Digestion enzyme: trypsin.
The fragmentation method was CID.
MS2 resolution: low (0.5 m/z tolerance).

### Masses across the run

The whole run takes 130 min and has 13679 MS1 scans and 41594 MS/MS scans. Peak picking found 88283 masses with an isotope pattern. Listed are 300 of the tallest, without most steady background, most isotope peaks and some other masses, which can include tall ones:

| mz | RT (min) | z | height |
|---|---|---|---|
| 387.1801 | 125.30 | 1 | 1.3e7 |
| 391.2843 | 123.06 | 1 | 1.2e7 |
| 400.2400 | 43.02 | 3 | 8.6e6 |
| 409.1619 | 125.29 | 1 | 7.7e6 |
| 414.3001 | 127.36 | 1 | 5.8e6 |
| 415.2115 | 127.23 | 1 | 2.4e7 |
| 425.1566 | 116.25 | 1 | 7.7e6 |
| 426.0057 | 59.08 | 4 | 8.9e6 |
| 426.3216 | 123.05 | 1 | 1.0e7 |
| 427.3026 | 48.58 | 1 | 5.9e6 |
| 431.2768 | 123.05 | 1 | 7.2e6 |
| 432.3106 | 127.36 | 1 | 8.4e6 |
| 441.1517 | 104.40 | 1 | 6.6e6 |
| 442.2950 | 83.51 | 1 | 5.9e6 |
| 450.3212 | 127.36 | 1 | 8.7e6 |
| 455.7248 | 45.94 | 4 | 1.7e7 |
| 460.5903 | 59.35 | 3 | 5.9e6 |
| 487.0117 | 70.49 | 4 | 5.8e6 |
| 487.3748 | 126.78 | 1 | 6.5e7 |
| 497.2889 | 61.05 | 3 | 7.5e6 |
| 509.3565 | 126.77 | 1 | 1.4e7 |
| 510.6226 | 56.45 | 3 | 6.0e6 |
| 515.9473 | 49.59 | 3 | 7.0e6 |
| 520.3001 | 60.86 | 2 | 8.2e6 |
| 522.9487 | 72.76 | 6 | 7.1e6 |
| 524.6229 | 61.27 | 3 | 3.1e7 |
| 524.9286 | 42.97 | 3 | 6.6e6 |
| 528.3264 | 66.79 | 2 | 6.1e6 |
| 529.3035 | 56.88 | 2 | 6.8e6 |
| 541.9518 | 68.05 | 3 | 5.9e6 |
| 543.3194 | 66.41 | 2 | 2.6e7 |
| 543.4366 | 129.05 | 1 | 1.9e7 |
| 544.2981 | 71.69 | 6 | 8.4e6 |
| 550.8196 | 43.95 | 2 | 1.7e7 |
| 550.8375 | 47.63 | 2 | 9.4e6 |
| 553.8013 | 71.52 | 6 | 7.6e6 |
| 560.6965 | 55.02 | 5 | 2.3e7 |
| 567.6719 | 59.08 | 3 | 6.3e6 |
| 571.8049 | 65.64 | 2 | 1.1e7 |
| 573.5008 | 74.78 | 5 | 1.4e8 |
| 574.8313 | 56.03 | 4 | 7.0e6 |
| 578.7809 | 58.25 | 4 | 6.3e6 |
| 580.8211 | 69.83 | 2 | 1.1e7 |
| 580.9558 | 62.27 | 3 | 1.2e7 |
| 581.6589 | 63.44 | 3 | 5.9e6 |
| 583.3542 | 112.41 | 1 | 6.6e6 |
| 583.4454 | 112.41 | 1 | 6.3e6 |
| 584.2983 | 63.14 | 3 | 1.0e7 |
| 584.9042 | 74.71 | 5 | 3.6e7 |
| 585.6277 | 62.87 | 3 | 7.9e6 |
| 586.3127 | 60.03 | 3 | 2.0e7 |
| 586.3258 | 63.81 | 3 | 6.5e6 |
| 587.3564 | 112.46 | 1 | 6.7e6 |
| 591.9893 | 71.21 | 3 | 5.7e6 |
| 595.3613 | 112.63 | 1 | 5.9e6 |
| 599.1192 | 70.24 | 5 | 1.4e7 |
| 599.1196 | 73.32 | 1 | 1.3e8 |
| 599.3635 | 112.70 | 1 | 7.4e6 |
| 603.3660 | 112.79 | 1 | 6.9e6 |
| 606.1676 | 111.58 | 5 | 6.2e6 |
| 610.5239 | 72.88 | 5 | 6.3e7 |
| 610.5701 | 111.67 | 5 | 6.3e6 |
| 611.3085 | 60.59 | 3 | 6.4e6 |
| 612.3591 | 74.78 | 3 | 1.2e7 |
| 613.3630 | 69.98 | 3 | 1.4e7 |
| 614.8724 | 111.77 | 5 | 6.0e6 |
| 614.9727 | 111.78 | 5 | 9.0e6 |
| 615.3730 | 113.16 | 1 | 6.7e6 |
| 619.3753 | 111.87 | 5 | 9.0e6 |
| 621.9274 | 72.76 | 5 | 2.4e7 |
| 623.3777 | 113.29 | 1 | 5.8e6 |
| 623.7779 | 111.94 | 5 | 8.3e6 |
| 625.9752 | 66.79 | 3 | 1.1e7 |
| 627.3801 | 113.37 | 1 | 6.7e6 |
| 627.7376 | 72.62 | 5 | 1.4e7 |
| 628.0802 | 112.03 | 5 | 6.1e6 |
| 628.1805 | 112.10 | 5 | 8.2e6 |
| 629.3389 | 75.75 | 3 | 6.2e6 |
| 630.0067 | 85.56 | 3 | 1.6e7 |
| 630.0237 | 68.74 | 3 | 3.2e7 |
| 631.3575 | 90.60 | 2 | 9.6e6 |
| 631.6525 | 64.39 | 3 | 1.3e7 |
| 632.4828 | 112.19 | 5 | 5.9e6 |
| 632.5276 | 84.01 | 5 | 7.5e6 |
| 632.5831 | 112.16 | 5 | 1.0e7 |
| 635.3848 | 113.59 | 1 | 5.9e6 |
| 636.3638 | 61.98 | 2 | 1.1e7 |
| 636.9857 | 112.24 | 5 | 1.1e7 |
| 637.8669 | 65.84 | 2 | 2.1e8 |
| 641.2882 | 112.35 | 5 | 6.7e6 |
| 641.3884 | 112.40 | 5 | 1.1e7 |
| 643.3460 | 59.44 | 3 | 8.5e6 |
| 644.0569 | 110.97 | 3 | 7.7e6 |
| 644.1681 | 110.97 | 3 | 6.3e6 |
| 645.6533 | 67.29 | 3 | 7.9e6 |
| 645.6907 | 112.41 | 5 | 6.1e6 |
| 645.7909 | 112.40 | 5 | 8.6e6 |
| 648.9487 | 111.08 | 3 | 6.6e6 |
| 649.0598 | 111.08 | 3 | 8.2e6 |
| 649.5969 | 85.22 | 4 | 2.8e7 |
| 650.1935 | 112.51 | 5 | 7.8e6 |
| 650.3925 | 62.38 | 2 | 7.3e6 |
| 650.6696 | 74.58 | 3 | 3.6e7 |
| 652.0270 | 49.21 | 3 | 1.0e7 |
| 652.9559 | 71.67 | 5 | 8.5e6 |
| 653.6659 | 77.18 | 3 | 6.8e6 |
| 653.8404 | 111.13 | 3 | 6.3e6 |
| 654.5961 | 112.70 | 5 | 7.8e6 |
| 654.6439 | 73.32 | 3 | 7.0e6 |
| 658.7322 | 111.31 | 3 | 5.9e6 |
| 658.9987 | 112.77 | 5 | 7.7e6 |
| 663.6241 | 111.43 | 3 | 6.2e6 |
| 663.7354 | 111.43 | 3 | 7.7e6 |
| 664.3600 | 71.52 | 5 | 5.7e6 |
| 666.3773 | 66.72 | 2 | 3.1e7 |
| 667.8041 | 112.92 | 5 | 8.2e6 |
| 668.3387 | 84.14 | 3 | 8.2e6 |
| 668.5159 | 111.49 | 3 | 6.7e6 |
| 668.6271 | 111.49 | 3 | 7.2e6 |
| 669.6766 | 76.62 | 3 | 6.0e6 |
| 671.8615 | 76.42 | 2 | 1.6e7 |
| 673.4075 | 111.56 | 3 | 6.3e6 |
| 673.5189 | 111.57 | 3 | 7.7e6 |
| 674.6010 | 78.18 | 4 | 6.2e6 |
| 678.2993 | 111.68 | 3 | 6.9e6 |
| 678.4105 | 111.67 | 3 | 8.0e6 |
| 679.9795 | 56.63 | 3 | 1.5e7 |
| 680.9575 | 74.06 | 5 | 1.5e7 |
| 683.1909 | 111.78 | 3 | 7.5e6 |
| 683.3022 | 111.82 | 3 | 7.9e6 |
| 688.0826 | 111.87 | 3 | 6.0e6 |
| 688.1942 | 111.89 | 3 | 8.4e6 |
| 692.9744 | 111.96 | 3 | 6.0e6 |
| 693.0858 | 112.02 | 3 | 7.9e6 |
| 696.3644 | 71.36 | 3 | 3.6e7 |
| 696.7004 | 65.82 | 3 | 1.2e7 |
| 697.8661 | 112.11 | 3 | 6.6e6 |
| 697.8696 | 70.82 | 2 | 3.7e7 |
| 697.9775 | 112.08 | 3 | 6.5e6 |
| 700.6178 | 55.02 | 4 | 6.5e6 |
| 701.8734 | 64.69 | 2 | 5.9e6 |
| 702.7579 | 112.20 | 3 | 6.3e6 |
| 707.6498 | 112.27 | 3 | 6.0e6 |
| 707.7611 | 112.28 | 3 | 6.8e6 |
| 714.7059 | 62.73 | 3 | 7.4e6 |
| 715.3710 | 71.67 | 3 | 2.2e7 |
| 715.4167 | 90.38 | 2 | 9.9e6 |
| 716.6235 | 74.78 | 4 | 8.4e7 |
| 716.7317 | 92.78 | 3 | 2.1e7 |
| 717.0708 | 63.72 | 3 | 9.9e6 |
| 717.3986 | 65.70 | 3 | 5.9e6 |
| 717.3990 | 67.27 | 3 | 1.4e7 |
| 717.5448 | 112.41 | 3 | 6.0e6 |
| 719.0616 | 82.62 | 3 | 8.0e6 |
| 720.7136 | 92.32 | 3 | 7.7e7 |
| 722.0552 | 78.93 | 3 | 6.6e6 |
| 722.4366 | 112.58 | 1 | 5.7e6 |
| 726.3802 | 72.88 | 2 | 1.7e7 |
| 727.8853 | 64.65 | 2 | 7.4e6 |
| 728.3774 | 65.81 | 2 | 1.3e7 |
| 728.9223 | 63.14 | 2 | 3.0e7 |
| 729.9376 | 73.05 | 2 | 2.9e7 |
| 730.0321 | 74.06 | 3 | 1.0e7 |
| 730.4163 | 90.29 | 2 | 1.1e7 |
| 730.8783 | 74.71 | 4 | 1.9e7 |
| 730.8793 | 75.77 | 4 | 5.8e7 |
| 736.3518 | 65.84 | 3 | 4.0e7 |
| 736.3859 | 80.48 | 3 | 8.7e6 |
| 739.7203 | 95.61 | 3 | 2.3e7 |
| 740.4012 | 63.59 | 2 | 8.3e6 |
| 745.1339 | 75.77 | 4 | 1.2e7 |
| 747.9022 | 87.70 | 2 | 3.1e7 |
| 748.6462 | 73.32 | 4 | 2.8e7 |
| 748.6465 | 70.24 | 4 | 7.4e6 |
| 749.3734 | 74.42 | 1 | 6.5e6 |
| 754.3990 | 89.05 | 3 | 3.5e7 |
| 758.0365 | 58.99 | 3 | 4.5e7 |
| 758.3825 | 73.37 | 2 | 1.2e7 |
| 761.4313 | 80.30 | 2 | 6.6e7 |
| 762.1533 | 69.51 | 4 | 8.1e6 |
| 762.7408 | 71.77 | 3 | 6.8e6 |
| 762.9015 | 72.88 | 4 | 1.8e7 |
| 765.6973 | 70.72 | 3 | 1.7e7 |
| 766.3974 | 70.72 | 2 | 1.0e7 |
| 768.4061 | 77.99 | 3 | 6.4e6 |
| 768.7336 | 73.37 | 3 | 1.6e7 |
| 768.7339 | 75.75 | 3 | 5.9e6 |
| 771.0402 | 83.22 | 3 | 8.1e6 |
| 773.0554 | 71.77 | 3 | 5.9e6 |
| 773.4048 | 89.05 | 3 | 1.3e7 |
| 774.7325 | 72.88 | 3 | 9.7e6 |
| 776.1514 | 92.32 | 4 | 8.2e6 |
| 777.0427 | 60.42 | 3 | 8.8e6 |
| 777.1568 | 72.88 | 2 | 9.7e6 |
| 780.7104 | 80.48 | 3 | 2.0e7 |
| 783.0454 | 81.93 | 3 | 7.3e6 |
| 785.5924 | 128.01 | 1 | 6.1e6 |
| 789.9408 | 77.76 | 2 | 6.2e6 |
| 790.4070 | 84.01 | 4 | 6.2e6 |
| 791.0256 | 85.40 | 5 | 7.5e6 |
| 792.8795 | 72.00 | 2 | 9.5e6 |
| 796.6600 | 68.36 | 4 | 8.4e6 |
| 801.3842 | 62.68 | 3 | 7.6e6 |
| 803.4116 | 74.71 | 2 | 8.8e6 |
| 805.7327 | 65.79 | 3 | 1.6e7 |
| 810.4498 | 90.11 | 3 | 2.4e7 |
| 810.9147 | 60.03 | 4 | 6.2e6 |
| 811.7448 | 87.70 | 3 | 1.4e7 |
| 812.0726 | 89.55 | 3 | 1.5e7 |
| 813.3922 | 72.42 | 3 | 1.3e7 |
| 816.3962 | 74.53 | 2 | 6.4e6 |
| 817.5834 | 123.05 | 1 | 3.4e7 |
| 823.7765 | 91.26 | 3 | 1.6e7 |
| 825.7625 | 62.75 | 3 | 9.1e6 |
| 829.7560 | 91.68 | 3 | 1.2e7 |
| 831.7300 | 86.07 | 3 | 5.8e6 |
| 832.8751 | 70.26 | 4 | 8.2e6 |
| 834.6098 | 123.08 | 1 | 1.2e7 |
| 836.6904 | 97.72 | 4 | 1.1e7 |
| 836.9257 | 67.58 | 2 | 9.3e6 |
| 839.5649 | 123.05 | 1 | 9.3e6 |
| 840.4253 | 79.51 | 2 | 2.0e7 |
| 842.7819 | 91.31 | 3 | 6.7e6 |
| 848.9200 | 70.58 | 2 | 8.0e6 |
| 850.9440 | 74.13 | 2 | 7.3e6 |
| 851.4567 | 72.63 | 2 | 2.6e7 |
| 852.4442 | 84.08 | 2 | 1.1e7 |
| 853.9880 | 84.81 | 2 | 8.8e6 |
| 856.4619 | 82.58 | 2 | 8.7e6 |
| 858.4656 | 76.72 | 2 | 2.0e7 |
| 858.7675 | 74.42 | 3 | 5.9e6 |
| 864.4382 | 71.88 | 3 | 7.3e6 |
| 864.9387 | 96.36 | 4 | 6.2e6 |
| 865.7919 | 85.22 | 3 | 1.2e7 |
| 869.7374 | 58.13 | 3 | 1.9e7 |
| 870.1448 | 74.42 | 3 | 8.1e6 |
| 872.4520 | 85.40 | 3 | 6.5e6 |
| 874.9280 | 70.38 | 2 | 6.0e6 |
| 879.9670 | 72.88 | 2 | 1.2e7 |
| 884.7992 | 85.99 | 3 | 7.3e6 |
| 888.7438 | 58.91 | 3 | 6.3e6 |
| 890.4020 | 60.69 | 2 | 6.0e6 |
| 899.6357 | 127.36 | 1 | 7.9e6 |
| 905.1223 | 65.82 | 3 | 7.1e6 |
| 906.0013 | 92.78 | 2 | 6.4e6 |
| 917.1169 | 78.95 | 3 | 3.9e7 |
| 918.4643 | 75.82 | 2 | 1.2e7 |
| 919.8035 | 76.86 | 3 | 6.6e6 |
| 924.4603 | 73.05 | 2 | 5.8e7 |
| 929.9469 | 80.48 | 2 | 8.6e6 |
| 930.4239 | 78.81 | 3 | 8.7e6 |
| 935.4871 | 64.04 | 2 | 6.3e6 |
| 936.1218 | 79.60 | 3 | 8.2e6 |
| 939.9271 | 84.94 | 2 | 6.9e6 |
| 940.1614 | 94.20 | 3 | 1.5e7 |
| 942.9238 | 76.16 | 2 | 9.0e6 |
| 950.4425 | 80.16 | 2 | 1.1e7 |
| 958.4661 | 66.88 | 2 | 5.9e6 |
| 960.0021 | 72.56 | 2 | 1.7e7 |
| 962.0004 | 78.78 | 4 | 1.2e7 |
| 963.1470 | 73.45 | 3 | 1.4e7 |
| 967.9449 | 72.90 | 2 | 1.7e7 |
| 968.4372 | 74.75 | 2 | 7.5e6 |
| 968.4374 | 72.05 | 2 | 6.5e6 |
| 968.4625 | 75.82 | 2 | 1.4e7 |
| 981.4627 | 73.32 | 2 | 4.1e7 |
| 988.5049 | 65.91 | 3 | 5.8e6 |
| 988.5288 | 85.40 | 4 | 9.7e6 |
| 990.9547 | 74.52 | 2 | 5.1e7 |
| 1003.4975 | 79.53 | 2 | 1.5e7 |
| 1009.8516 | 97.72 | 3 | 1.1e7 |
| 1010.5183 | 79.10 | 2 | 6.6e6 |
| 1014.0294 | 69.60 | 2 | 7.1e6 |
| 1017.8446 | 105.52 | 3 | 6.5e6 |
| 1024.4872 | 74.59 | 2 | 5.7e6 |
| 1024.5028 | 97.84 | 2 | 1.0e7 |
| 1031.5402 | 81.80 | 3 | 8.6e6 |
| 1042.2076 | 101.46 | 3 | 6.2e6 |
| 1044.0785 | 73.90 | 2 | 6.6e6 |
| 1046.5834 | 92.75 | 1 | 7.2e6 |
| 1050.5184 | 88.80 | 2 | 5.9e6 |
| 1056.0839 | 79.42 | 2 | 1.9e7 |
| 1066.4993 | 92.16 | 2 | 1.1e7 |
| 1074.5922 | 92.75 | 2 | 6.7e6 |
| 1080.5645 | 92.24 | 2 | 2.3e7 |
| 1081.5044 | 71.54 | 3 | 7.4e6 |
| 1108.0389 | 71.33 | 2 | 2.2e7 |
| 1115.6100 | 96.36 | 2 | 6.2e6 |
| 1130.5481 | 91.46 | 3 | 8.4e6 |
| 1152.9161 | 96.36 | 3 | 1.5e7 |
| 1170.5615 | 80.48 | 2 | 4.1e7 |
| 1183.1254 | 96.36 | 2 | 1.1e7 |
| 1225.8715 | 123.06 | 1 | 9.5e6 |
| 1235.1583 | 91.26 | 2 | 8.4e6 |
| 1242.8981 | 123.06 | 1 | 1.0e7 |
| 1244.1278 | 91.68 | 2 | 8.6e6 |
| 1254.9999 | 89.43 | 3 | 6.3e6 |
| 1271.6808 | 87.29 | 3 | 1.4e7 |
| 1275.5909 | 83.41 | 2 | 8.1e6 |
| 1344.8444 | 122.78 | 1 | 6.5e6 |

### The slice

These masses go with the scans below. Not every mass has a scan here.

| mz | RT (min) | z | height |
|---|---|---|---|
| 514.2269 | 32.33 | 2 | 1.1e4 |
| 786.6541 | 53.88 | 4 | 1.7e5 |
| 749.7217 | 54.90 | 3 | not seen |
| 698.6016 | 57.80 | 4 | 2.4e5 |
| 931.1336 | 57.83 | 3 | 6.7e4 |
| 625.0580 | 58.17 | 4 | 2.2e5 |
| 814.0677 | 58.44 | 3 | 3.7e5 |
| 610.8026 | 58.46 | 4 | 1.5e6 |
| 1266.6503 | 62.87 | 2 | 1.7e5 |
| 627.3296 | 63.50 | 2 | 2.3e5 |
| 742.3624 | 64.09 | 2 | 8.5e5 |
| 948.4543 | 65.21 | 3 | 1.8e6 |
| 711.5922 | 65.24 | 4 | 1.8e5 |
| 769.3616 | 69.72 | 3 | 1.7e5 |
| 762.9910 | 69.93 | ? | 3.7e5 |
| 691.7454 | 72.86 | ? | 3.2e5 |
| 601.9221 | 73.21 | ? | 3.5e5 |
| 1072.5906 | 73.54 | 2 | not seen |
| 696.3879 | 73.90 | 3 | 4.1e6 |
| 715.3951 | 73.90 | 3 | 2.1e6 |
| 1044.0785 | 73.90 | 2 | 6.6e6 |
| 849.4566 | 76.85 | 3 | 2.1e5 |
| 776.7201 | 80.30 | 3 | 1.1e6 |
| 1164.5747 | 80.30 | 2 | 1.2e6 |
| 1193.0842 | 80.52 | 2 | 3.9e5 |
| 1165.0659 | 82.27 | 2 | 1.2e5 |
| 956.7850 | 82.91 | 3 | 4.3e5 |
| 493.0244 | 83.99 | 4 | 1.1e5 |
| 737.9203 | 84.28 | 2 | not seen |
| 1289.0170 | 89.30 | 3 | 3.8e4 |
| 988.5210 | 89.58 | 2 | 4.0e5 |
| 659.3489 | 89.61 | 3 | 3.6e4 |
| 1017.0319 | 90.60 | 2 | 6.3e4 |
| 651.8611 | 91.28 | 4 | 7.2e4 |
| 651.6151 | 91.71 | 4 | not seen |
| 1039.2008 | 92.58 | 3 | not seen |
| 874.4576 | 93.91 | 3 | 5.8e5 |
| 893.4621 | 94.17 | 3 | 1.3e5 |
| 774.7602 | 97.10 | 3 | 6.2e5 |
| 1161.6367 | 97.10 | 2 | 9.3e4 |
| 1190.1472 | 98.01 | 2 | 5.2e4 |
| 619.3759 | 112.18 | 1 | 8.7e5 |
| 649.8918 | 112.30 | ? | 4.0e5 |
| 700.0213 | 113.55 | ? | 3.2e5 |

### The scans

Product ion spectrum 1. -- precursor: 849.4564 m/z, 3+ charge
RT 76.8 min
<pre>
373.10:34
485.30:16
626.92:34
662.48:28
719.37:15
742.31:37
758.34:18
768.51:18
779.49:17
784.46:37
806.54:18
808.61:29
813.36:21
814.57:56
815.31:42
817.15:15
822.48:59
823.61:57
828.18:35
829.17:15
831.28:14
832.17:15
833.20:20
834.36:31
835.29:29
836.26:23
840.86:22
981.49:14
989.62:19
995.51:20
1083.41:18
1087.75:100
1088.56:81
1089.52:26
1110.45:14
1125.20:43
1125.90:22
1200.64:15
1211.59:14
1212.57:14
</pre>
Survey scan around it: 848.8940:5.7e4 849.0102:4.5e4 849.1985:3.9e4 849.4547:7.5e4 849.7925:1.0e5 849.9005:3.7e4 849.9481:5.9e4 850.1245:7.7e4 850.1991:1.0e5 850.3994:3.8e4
Top candidate: (cam)-SIRLPETIDLGALYLSMKDPEK (0.30)
Ions assigned: b19²⁺ (1087.75) | b11²⁺ (626.92) | y3 (373.10) | y7 (834.36) | b12²⁺ (662.48) | b21²⁺ (1200.64) | y9 (1110.45)

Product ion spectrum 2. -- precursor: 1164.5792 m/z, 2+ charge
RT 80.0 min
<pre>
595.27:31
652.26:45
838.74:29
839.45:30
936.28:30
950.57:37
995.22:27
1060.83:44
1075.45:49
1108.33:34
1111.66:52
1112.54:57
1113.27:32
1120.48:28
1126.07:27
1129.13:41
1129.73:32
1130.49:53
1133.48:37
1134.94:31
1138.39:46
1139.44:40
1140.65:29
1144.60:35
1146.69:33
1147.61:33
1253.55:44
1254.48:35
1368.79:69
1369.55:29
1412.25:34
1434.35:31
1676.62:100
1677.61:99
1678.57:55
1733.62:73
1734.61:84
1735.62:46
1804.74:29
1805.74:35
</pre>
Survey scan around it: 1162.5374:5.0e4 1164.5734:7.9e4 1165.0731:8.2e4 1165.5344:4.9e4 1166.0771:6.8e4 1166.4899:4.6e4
Top candidate: IPEALAGPPNDFGLFLSDDDPK (0.90)
Ions assigned: y15 (1676.62) | y15 iso1 (1677.61) | y16 iso1 (1734.61) | y16 (1733.62) | y12 (1368.79) | b11 (1075.45) | b7 (652.26) | y11 (1253.55) | y11 iso1 (1254.48) | y17 iso1 (1805.74) | y21²⁺ (1108.33) | b6 (595.27) | y8 (936.28) | y15²⁺ (838.74) | y17 (1804.74) | y19²⁺ (995.22)

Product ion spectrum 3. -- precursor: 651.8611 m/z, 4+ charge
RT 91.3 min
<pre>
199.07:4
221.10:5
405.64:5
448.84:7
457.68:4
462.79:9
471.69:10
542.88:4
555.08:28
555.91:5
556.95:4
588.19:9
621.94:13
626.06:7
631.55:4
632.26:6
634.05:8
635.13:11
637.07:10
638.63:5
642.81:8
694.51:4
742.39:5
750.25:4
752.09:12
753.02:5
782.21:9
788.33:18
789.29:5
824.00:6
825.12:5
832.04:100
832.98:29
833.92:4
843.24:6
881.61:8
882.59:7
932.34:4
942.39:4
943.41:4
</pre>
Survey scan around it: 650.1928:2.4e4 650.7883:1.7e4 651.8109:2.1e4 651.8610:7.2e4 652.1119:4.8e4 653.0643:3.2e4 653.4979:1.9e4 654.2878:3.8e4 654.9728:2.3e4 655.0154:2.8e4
Top candidate: IEKELETVC(cam)N(deam)DVLALLDKFLIK (0.85)
Ions assigned: y14²⁺ (832.04) | y14³⁺ (555.08) | y20³⁺ (788.33) | y16³⁺ (621.94) | y13²⁺ (752.09) | b8²⁺ (471.69) | y11²⁺ (637.07) | y15³⁺ (588.19) | y15²⁺ (881.61) | b6 (742.39) | y16²⁺ (932.34) | y12²⁺ (694.51) | b8 (942.39)

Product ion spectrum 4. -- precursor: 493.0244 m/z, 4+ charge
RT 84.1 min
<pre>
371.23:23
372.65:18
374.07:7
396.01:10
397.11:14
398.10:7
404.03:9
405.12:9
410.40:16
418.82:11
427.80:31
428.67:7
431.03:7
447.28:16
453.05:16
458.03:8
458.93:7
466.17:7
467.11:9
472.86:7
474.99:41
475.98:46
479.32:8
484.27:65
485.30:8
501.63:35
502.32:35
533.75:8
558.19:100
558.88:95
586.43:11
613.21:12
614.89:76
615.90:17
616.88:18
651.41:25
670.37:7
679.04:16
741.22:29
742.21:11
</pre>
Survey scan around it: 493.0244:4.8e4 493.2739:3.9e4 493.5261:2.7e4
Top candidate: QEIIEQLLSNIFHKEK (0.99)
Ions assigned: y9²⁺ (558.19) | y10²⁺ (614.89) | b4 or b8²⁺ (484.27) | y8²⁺ (501.63) | b6 (741.22) | b3 (371.23) | y11²⁺ (679.04) | y10³⁺ (410.40) | y11³⁺ (453.05) | b5 (613.21) | b6 iso1 (742.21) | b4-NH3 (467.11) | y3 (404.03) | y13³⁺ (533.75) | b4-H2O (466.17)

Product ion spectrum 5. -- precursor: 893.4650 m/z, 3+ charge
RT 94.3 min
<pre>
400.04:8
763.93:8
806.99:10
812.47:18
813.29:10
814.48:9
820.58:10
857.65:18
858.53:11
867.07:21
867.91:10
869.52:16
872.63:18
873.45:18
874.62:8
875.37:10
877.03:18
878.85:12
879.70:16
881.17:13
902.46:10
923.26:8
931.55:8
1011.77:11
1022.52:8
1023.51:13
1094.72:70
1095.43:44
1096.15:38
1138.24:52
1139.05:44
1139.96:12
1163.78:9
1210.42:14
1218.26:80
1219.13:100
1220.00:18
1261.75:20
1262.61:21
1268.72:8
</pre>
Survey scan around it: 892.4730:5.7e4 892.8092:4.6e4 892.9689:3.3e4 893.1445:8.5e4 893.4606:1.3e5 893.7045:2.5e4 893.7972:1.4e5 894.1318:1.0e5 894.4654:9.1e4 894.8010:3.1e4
Top candidate: (cam)-VSC(cam)SPASAQLLSVLQGLMHLEPAGR (0.35)
Ions assigned: y23²⁺ (1218.26) | y21²⁺ (1094.72) | y22²⁺ (1138.24) | y24²⁺ (1261.75) | y23³⁺ (812.47) | y9 (1023.51) | y4 (400.04) | y17²⁺ (931.55)

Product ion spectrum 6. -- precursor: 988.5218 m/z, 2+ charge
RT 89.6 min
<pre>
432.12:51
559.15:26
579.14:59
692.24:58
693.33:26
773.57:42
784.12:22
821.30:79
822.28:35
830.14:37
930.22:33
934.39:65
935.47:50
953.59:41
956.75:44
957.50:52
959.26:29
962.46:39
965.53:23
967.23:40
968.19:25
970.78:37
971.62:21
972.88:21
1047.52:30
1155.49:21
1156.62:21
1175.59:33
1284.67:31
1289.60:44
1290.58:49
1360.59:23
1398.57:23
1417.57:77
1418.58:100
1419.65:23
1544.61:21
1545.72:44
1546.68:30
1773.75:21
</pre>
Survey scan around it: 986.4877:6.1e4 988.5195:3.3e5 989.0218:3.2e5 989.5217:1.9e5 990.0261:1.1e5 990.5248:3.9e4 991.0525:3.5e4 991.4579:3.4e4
Top candidate: TSEIQGANQLLELFDLGK (0.99)
Ions assigned: y7 (821.30) | y13 (1417.57) | y8 (934.39) | y5 (579.14) | y6 (692.24) | y4 (432.12) | y8 iso1 (935.47) | y14 (1545.72) | y11 (1289.60) | y14²⁺ (773.57) | y15²⁺ (830.14) | y7 iso1 (822.28) | y10 (1175.59) | b12 (1284.67) | y14 iso1 (1546.68) | y9 (1047.52) | b5 (559.15) | y6 iso1 (693.33) | y12 (1360.59) | b8-NH3 (784.12) | b11 (1155.49) | b14 (1544.61)

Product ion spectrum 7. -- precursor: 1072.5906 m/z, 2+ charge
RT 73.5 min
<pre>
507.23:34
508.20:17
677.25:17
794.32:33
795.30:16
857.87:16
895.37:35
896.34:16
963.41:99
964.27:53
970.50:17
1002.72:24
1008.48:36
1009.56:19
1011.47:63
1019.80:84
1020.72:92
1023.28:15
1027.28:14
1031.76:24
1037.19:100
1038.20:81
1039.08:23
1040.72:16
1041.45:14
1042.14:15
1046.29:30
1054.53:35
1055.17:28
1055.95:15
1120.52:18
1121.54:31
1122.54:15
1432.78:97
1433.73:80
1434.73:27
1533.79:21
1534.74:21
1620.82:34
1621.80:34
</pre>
Top candidate: (cam)-GPQALSTPTLLLTGTQLYGR (0.30)
Ions assigned: y13 (1432.78) | y13 iso1 (1433.73) | y9 (1008.48) | y8 (895.37) | y15 iso1 (1621.80) | b5-NH3 (507.23) | y15 (1620.82) | y7 (794.32) | y10 (1121.54) | y14 (1533.79) | y14 iso1 (1534.74) | y9 iso1 (1009.56) | y4 (508.20) | y8 iso1 (896.34) | y7 iso1 (795.30) | y10 iso1 (1122.54)

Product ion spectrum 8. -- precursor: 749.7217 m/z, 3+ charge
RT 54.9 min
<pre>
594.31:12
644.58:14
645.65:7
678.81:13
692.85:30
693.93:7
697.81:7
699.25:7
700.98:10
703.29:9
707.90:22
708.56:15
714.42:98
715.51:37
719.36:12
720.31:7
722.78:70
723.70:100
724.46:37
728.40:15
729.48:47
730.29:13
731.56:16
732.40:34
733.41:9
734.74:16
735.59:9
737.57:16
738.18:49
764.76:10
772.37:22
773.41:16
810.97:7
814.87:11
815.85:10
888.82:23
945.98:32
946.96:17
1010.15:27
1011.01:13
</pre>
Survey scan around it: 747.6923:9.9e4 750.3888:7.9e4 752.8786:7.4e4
Top candidate: EVGADFTIQVGKETPQEIASK (0.90)
Ions assigned: b14²⁺ (738.18) | b14-H2O²⁺ (729.48) | y17²⁺ (945.98) | y19²⁺ (1010.15) | y16²⁺ (888.82) | y7 (772.37) | y13²⁺ (707.90) | y11²⁺ (594.31) | y15²⁺ (814.87) | y14²⁺ (764.76)

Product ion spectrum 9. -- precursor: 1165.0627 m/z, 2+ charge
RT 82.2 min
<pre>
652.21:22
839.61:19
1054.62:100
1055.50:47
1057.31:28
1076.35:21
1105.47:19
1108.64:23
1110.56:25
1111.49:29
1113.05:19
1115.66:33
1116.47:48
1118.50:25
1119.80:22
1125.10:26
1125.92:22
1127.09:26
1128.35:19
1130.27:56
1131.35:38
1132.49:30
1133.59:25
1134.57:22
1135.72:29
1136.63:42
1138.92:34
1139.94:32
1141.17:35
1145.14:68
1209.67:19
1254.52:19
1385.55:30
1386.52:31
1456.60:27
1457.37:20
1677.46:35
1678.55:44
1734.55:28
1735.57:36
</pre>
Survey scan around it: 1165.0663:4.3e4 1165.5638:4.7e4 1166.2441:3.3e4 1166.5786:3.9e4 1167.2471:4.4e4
Top candidate: unknown

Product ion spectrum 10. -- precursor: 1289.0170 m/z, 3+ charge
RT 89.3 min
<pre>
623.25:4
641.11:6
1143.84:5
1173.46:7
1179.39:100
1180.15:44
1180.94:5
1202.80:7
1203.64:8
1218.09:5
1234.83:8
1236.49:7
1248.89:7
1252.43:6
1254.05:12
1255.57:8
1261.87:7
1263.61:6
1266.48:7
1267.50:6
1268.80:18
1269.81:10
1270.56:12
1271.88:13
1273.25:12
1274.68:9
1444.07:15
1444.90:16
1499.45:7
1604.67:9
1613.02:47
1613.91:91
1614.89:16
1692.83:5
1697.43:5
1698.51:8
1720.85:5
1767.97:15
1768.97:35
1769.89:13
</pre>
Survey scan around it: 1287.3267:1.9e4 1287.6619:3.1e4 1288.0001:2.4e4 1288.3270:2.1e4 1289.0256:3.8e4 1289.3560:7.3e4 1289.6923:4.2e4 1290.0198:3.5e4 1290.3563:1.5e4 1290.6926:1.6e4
Top candidate: TSAAPGGVPLQPQDLEFTKLPN(deam)GLVIASLENYAPLSR (0.20) / TSAAPGGVPLQPQ(deam)DLEFTKLPNGLVIASLENYAPLSR (0.10)
Ions assigned (first sequence): y33³⁺ (1179.39) | y29²⁺ (1613.02) | y33²⁺ (1767.97) | y26²⁺ (1444.07) | y29-NH3²⁺ (1604.67) | y11-NH3 (1203.64) | y36³⁺ (1255.57) | y21-H2O²⁺ (1143.84) | b33²⁺ (1697.43) | b8-H2O (623.25)

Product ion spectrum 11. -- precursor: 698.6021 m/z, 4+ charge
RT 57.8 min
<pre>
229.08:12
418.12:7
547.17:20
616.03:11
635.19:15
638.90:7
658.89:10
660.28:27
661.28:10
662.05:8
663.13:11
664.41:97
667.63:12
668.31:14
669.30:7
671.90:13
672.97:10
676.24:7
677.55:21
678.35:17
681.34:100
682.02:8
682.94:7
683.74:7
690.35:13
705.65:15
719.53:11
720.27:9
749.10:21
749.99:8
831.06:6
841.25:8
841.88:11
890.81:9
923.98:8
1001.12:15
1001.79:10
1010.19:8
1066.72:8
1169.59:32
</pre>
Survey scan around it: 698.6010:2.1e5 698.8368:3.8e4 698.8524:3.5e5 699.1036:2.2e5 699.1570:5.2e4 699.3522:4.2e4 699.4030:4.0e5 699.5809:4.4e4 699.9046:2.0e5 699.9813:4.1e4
Top candidate: (cam)-KQAQVKENENVINEYSSILEDQR (0.40) / KQAQVKENENVINE(cam)YSSILEDQR (0.15) / KQAQVKENE(cam)NVINEYSSILEDQR (0.05) / KQAQVKE(cam)NENVINEYSSILEDQR (0.05)
Ions assigned (first sequence): y5 (660.28) | b19³⁺ (749.10) | y11²⁺ (677.55) | y4 (547.17) | b17-H2O²⁺ (1001.12) | b14²⁺ (841.88) | b15³⁺ (616.03) | y5 iso1 (661.28) | b12²⁺ (720.27) | b17²⁺ (1010.19) | b18²⁺ (1066.72) | y3 (418.12)

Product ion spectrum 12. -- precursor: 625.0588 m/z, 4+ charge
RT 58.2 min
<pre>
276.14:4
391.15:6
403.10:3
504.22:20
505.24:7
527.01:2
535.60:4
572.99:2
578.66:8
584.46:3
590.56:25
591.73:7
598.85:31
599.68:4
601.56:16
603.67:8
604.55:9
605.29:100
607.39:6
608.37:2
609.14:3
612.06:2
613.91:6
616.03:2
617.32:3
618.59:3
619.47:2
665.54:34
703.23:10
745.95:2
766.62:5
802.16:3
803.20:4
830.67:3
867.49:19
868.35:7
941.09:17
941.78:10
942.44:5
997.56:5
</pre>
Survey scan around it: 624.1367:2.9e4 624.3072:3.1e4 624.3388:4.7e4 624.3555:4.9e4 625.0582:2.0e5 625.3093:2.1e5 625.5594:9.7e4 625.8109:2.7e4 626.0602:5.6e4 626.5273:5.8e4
Top candidate: unassigned

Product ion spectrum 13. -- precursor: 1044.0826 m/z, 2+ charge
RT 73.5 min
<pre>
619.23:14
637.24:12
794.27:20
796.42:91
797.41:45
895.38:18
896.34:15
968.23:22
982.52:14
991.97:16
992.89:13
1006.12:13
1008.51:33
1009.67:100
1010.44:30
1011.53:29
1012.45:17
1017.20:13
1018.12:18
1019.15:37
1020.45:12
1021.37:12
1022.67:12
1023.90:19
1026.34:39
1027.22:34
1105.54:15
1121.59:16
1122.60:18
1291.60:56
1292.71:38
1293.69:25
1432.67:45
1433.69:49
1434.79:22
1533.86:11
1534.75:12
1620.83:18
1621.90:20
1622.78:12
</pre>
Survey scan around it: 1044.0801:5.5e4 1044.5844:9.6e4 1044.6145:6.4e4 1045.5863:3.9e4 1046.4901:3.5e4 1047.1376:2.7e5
Top candidate: GPQALSTPTLLLTGTQLYGR (0.90)
Ions assigned: b15-H2O (1433.69) | y13 (1432.67) | y9 (1008.51) | b13 (1293.69) | b15-H2O iso1 (1434.79) | y15 iso1 (1621.90) | y7 (794.27) | y8 (895.38) | y15 (1620.83) | y10 (1121.59) | y5-NH3 (619.23) | y14 iso1 (1534.75) | b7-H2O (637.24) | y14 (1533.86)

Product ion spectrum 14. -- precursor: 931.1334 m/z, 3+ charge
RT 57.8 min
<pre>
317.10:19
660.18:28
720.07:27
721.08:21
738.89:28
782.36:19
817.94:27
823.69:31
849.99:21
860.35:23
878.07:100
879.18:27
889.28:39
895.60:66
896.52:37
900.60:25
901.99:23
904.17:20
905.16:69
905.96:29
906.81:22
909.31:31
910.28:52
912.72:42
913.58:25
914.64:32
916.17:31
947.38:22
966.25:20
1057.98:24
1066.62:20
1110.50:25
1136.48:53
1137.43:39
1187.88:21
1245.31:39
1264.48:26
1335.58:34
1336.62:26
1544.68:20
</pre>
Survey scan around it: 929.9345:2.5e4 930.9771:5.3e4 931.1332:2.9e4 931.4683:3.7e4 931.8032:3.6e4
Top candidate: no peptide assigned

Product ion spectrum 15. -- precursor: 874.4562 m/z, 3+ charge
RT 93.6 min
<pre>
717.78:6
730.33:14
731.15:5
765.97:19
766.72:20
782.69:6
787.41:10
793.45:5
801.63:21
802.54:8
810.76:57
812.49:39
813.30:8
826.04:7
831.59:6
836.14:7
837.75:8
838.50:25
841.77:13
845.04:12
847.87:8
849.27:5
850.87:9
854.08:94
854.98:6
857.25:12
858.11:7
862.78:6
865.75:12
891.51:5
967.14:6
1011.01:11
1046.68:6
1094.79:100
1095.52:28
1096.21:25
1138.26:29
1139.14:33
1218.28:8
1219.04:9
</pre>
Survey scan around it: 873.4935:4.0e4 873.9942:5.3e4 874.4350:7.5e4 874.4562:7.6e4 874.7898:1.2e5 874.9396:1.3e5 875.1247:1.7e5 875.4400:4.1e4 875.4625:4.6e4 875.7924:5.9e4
Top candidate: VSC(cam)SPASAQLLSVLQGLMHLEPAGR (0.90)
Ions assigned: y21²⁺ (1094.79) | y15²⁺ (810.76) | y23³⁺ (812.49) | y22²⁺ (1138.26) | y21³⁺ (730.33) | y24³⁺ (841.77) | y19²⁺ (1011.01) | y23²⁺ (1218.28) | y18²⁺ (967.14)

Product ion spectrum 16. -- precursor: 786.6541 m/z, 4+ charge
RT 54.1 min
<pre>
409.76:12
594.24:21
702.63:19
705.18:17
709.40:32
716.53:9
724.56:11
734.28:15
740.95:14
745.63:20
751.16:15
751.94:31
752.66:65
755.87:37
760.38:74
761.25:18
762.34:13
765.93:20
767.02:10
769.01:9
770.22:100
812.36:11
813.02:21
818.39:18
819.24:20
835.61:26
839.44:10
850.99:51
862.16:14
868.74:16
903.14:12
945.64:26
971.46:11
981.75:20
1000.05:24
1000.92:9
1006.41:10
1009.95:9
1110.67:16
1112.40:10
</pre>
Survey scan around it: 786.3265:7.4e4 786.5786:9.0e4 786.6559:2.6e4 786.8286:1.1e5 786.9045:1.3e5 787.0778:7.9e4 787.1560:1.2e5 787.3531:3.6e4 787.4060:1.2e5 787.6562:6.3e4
Top candidate: VTEENRELVSELKRPPLC(cam)FHN(deam)GVQYK (0.35)
Ions assigned: b21³⁺ (850.99) | b13-H2O²⁺ or b13-NH3²⁺ (755.87) | y6 (709.40) | b24³⁺ (945.64) | b25³⁺ (1000.05) | y5 (594.24) | b23³⁺ (903.14) | b8 (971.46)

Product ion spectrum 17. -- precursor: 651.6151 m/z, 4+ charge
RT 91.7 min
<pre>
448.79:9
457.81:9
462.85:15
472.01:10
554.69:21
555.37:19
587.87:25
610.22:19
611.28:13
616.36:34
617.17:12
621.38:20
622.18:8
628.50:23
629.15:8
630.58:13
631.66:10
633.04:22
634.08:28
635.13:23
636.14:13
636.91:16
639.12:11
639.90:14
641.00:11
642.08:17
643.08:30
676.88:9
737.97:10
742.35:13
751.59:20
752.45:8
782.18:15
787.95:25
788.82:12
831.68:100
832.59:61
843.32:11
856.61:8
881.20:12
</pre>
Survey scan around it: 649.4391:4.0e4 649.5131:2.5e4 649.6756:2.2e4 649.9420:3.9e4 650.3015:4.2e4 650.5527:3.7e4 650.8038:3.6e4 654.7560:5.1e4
Compared with scan 3, the neutral mass is about 0.98 Da lighter. The peaks in common include scan 3's b6, y11²⁺, y14²⁺ and y15²⁺.
Top candidate: IEKELETVC(cam)NDVLALLDKFLIK (0.90)
Ions assigned: y14²⁺ (831.68) | y13²⁺ (751.59) | y11²⁺ (636.91) | b6 (742.35) | y15²⁺ (881.20) | b7 (843.32)

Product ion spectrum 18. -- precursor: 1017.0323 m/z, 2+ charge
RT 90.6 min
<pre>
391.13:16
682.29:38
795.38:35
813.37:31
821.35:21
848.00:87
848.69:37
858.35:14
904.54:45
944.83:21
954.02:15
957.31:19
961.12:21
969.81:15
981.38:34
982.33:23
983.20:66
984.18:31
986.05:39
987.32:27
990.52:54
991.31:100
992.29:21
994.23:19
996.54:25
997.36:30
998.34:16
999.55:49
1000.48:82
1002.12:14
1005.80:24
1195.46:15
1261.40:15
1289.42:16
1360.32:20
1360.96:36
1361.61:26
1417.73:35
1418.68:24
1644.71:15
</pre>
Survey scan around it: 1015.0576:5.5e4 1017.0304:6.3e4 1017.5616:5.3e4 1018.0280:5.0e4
Top candidate: (cam)-TSEIQGANQLLELFDLGK (0.30) / ASETGSDEAIKSILEQAKR (0.15) / TSE(cam)IQGANQLLELFDLGK (0.05)
Ions assigned (first sequence): y12 (1360.96) | y13 (1417.73) | y13 iso1 (1418.68) | y7 (821.35) | y11 (1289.42) | b11-NH3 (1195.46) | b8 (858.35)

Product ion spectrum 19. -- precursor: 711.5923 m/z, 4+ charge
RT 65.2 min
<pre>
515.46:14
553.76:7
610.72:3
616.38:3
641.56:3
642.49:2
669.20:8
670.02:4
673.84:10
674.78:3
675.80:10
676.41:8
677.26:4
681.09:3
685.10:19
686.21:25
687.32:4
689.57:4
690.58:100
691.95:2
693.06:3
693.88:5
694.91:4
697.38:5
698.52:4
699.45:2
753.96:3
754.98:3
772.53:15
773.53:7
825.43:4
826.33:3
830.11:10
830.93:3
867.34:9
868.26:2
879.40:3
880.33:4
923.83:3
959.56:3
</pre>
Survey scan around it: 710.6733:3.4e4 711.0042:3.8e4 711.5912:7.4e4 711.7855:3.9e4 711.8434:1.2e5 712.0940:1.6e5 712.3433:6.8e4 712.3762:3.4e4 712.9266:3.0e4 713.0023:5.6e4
Top candidate: ILDELLQTC(cam)VDPQDC(cam)PVC(cam)EVAGRR (0.90)
Ions assigned: b12-H2O²⁺ (690.58) | y13²⁺ (772.53) | y13³⁺ (515.46) | y14²⁺ (830.11) | y17³⁺ (673.84) | b6 (697.38) | b7 (825.43) | y15²⁺ (879.40) | y16²⁺ (959.56)

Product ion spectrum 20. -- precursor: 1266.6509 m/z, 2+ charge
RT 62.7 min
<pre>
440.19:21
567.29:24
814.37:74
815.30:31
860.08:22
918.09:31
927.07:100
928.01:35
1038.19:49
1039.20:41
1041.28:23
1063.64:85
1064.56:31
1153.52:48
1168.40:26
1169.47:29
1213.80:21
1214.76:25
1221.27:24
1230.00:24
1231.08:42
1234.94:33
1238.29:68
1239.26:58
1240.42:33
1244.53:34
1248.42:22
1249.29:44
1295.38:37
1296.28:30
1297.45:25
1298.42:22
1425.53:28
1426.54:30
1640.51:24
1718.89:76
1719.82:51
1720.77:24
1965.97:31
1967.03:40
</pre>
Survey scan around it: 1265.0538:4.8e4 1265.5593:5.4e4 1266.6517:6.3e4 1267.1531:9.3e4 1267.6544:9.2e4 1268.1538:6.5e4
Top candidate: (cam)-AVTELNEPLSNEDRNLLSVAYK (0.30)
Ions assigned: b16²⁺ (927.07) | y9 (1063.64) | y15 (1718.89) | b7 (814.37) | y15 iso1 (1719.82) | y18²⁺ (1038.19) | y20²⁺ (1153.52) | b17 iso1 (1967.03) | b17 (1965.97) | y9 iso1 (1064.56) | b7 iso1 (815.30) | y5 (567.29) | y15²⁺ (860.08) | b4-H2O (440.19)

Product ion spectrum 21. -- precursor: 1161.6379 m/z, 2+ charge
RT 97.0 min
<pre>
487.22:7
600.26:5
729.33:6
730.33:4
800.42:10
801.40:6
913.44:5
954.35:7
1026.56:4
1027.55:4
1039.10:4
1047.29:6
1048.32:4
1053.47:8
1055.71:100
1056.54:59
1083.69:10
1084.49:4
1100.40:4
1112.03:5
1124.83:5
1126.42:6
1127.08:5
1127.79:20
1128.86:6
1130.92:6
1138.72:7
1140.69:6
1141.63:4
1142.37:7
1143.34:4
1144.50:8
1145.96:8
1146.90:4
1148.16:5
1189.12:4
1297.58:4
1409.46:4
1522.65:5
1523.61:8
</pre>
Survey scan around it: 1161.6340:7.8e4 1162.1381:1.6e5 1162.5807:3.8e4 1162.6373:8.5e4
Top candidate: VIPGAAEGSSDLAQLLAELGGVVR (0.90)
Ions assigned: y22²⁺ (1055.71) | y8 (800.42) | y5 (487.22) | y8 iso1 (801.40) | y7 (729.33) | y6 (600.26) | y9 (913.44) | y23²⁺ (1112.03) | b16 (1522.65) | y10 (1026.56)

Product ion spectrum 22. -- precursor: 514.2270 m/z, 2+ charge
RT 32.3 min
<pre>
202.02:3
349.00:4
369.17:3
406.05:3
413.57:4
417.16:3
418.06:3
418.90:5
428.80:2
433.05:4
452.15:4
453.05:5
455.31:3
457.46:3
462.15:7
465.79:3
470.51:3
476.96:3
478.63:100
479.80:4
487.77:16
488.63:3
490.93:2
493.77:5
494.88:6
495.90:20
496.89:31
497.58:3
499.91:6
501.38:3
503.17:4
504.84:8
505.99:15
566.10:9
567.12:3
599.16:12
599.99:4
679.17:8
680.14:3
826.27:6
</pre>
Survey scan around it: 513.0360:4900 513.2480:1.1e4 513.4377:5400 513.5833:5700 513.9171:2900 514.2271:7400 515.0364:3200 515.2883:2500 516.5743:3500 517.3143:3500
Top candidate: SNFIC(cam)AC(cam)R (0.99)
Ions assigned: p-NH3²⁺ (505.99) | y4 (566.10) | y5 (679.17) | b4 (462.15) | y6 (826.27) | b3 (349.00) | y6²⁺ (413.57) | y3 (406.05) | b2 (202.02) | y5 iso1 (680.14) | y4 iso1 (567.12)

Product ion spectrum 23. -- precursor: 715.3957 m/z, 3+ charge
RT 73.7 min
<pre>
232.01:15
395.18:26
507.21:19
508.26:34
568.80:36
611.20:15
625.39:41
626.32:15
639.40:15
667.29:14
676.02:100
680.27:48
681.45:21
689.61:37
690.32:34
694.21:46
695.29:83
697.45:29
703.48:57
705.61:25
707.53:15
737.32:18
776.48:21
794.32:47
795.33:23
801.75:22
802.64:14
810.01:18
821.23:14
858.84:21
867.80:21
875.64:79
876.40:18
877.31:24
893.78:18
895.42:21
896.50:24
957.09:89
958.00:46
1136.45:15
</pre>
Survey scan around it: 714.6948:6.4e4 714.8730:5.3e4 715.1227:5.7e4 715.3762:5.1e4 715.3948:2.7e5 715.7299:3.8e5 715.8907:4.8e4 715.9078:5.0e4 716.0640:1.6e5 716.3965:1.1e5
Top candidate: (cam)-GPQALSTPTLLLTGTQLYGR (0.35)
Ions assigned: b13²⁺ (676.02) | b18²⁺ (957.09) | b14-H2O²⁺ or b7-NH3 (695.29) | b17²⁺ (875.64) | y7 (794.32) | b12²⁺ (625.39) | b11²⁺ (568.80) | y4 (508.26) | y3 (395.18) | y7 iso1 (795.33) | y16²⁺ (867.80) | y7-H2O (776.48) | y8 (895.42) | b5-NH3 (507.21) | b16-H2O²⁺ (810.01) | y6 (737.32) | y2 (232.01) | b6 (611.20) | b11 (1136.45)

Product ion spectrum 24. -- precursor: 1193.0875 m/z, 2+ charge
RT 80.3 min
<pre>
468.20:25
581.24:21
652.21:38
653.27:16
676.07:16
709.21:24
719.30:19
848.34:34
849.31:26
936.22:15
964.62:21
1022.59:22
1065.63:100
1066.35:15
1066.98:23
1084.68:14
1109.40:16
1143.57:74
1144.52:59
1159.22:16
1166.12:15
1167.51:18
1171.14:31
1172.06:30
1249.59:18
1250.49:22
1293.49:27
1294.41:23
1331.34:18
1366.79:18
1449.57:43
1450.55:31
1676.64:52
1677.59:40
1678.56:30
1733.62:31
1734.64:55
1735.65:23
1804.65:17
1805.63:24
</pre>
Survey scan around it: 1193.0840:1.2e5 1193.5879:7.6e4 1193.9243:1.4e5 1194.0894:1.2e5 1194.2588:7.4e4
Top candidate: (cam)-IPEALAGPPNDFGLFLSDDDPK (0.40)
Ions assigned: y15 (1676.64) | b14 (1449.57) | y15 iso1 (1677.59) | b6 (652.21) | b14 iso1 (1450.55) | y16 (1733.62) | b4 (468.20) | b7 (709.21) | b5 (581.24) | y17 (1804.65) | b6 iso1 (653.27) | y6 (676.07) | y8 (936.22)

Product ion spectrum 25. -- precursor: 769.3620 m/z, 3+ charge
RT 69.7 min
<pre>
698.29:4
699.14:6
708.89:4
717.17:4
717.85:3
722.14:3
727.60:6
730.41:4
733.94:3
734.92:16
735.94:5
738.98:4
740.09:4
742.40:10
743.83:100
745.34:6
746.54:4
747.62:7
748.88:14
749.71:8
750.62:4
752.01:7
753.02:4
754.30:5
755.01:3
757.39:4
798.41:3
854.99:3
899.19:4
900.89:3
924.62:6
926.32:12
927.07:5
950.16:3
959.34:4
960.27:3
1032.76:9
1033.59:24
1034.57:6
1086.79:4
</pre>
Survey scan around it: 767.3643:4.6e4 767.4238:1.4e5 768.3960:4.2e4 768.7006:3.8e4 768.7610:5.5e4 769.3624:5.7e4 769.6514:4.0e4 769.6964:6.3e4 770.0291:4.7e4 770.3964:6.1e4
Top candidate: (cam)-LAFAYLEDLHSEFDEQHGK (0.30)
Ions assigned: y17²⁺ (1032.76)

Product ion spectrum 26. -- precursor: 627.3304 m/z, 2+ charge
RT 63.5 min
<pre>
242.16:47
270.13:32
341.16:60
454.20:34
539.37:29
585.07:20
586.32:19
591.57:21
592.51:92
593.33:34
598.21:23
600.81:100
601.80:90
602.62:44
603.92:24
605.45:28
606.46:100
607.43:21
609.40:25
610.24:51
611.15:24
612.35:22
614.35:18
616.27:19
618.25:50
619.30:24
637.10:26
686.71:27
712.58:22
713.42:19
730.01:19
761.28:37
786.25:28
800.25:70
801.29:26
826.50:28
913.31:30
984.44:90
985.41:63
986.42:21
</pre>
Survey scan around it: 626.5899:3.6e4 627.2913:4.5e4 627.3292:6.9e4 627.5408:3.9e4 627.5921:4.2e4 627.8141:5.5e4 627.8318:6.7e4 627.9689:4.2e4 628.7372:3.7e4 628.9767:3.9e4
Top candidate: (cam)-VIALYDFEAR (0.30)
Ions assigned: y8 (984.44) | y6 (800.25) | y8 iso1 (985.41) | b3 (341.16) | p-H2O²⁺ (618.25) | a2 (242.16) | b4 (454.20) | b2 (270.13) | y7 (913.31) | y5 (637.10) | y6 iso1 (801.29)

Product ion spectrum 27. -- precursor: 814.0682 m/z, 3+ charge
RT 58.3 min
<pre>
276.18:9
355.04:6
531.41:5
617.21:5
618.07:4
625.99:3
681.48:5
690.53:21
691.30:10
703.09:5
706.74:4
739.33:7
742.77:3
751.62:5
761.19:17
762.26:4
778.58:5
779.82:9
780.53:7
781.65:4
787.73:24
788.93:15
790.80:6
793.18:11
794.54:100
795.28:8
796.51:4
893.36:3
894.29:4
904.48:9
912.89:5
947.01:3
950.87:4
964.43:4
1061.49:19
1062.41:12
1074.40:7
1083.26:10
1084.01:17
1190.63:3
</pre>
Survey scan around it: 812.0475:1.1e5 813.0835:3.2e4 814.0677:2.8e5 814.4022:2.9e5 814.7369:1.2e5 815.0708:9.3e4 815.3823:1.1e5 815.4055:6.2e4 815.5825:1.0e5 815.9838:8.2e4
Top candidate: VSGQGLHEGHTFEPAEFIIDTR (0.90)
Ions assigned: b13²⁺ or y18³⁺ (690.53) | y9 (1061.49) | y9 iso1 (1062.41) | b20²⁺ (1083.26) | y13-NH3²⁺ or y13-H2O²⁺ (779.82) | y2 (276.18) | b4-NH3 (355.04) | y9²⁺ (531.41) | y8 (964.43) | y7 (893.36) | y10 (1190.63) | b12²⁺ (625.99)

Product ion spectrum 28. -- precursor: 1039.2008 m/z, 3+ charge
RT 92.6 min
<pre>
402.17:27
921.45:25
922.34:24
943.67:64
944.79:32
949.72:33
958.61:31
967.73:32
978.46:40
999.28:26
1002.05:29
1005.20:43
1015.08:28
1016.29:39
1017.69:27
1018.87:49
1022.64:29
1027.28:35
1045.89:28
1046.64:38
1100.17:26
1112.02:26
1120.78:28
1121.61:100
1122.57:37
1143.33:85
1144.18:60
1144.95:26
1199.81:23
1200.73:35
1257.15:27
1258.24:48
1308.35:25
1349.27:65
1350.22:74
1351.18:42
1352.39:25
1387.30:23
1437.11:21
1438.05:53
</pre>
Top candidate: LEGDSTDLSDQIAE(cam)LQAQIAELKMQLAK (0.15) / LEGDSTDLSDQIAELQAQIAELKM(cam)QLAK (0.05) / LEGDSTDLSDQIAELQAQIAE(cam)LKMQLAK (0.05)
Ions assigned (first sequence): y20²⁺ or b21²⁺ (1143.33) | y17²⁺ (978.46) | y26³⁺ (958.61) | y22²⁺ (1257.15) | y16²⁺ (921.45) | y21²⁺ or b22²⁺ (1199.81) | y26²⁺ (1437.11)

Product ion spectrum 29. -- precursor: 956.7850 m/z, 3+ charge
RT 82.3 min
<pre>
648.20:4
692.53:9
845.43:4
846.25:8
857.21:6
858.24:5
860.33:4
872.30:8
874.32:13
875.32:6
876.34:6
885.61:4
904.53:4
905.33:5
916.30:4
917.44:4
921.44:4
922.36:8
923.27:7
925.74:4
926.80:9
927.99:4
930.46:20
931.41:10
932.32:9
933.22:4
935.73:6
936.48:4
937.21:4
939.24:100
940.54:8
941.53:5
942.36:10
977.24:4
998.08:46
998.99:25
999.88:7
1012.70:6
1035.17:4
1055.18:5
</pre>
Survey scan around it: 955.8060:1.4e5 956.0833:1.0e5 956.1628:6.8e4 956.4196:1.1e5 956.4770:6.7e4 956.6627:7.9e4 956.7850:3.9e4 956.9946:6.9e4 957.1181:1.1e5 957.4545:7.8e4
Top candidate: SSEMNVLIPTEGGDFNE(cam)FPVPEQFK (0.15) / SSEMNVLIPTEGGD(cam)FNEFPVPEQFK (0.10) / SSEMNVLIPTE(cam)GGDFNEFPVPEQFK (0.10)
Ions assigned (first sequence): b17²⁺ (939.24) | y17²⁺ (998.08) | b17-H2O²⁺ (930.46) | b8 (874.32) | y16-H2O²⁺ (940.54) | b8 iso1 (875.32)

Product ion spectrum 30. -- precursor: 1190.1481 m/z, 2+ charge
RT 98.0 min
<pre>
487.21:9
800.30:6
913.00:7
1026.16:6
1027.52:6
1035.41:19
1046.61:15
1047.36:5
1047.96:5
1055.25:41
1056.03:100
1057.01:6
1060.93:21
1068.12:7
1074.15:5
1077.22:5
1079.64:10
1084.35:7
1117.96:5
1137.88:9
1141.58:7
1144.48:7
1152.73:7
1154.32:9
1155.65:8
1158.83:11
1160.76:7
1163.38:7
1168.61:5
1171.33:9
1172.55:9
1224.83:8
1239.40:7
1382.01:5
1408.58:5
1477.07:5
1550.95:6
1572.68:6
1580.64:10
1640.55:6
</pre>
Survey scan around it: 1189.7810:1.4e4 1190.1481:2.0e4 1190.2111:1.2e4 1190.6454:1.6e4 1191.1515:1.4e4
Top candidate: (cam)-VIPGAAEGSSDLAQLLAELGGVVR (0.35) / KVVC(cam)FIHSLAGFVVSESKFPK (0.05)
Ions assigned (first sequence): y22²⁺ (1056.03) | y22-H2O²⁺ (1046.61) | y5 (487.21) | b12 or y11 (1154.32) | y8 (800.30)

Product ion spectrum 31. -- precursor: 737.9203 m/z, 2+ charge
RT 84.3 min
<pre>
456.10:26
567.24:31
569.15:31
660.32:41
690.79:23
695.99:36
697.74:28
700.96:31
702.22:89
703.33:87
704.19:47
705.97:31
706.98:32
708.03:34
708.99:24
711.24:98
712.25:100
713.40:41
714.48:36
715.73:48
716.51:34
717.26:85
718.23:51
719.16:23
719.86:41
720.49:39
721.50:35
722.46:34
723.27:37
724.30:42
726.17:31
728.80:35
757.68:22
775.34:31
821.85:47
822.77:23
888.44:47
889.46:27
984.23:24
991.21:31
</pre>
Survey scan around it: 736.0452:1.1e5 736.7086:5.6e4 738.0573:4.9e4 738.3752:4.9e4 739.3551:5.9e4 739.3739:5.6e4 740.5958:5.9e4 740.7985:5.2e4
Top candidate: SVE(cam)TLLDLIMKR (0.15) / (cam)-SVETLLDLIMKR (0.10)
Ions assigned (first sequence): y7 (888.44) | y5 (660.32) | p-H2O²⁺ (728.80) | y6 (775.34) | y7 iso1 (889.46) | b4-H2O (456.10)

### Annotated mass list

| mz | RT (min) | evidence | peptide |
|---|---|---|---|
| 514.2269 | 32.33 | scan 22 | SNFIC(cam)AC(cam)R |
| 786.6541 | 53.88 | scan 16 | VTEENRELVSELKRPPLC(cam)FHN(deam)GVQYK (only a guess) |
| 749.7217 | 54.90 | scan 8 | EVGADFTIQVGKETPQEIASK |
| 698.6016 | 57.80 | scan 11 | (cam)-KQAQVKENENVINEYSSILEDQR (only a guess) |
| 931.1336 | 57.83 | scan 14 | no label |
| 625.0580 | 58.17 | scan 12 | no label |
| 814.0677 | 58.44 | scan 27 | VSGQGLHEGHTFEPAEFIIDTR |
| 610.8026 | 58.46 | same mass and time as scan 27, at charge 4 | VSGQGLHEGHTFEPAEFIIDTR |
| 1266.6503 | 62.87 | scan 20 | (cam)-AVTELNEPLSNEDRNLLSVAYK (only a guess) |
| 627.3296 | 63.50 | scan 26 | (cam)-VIALYDFEAR (only a guess) |
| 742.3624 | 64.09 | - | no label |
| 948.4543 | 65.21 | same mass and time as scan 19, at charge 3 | ILDELLQTC(cam)VDPQDC(cam)PVC(cam)EVAGRR |
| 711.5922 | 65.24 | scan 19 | ILDELLQTC(cam)VDPQDC(cam)PVC(cam)EVAGRR |
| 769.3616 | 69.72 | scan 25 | (cam)-LAFAYLEDLHSEFDEQHGK (only a guess) |
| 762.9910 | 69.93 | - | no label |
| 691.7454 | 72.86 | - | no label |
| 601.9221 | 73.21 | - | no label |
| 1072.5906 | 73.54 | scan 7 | (cam)-GPQALSTPTLLLTGTQLYGR (only a guess) |
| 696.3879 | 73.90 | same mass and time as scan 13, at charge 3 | GPQALSTPTLLLTGTQLYGR |
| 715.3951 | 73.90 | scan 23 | (cam)-GPQALSTPTLLLTGTQLYGR (only a guess) |
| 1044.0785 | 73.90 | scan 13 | GPQALSTPTLLLTGTQLYGR |
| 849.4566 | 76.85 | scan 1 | (cam)-SIRLPETIDLGALYLSMKDPEK (only a guess) |
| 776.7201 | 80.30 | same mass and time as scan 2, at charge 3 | IPEALAGPPNDFGLFLSDDDPK |
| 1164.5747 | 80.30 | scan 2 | IPEALAGPPNDFGLFLSDDDPK |
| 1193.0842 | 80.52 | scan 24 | (cam)-IPEALAGPPNDFGLFLSDDDPK (only a guess) |
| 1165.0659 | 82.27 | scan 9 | no label |
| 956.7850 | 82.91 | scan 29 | SSEMNVLIPTEGGDFNE(cam)FPVPEQFK (only a guess) |
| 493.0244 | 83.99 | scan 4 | QEIIEQLLSNIFHKEK |
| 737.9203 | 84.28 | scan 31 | SVE(cam)TLLDLIMKR (only a guess) |
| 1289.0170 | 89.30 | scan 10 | TSAAPGGVPLQPQDLEFTKLPN(deam)GLVIASLENYAPLSR (only a guess) |
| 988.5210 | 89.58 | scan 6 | TSEIQGANQLLELFDLGK |
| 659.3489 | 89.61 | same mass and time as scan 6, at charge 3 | TSEIQGANQLLELFDLGK |
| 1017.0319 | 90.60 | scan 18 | (cam)-TSEIQGANQLLELFDLGK (only a guess) |
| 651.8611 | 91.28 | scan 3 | IEKELETVC(cam)N(deam)DVLALLDKFLIK |
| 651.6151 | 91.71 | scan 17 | IEKELETVC(cam)NDVLALLDKFLIK |
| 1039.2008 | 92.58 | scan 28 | LEGDSTDLSDQIAE(cam)LQAQIAELKMQLAK (only a guess) |
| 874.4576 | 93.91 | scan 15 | VSC(cam)SPASAQLLSVLQGLMHLEPAGR |
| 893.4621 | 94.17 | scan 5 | (cam)-VSC(cam)SPASAQLLSVLQGLMHLEPAGR (only a guess) |
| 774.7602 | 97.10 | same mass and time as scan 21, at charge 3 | VIPGAAEGSSDLAQLLAELGGVVR |
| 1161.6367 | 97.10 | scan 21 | VIPGAAEGSSDLAQLLAELGGVVR |
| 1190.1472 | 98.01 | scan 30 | (cam)-VIPGAAEGSSDLAQLLAELGGVVR (only a guess) |
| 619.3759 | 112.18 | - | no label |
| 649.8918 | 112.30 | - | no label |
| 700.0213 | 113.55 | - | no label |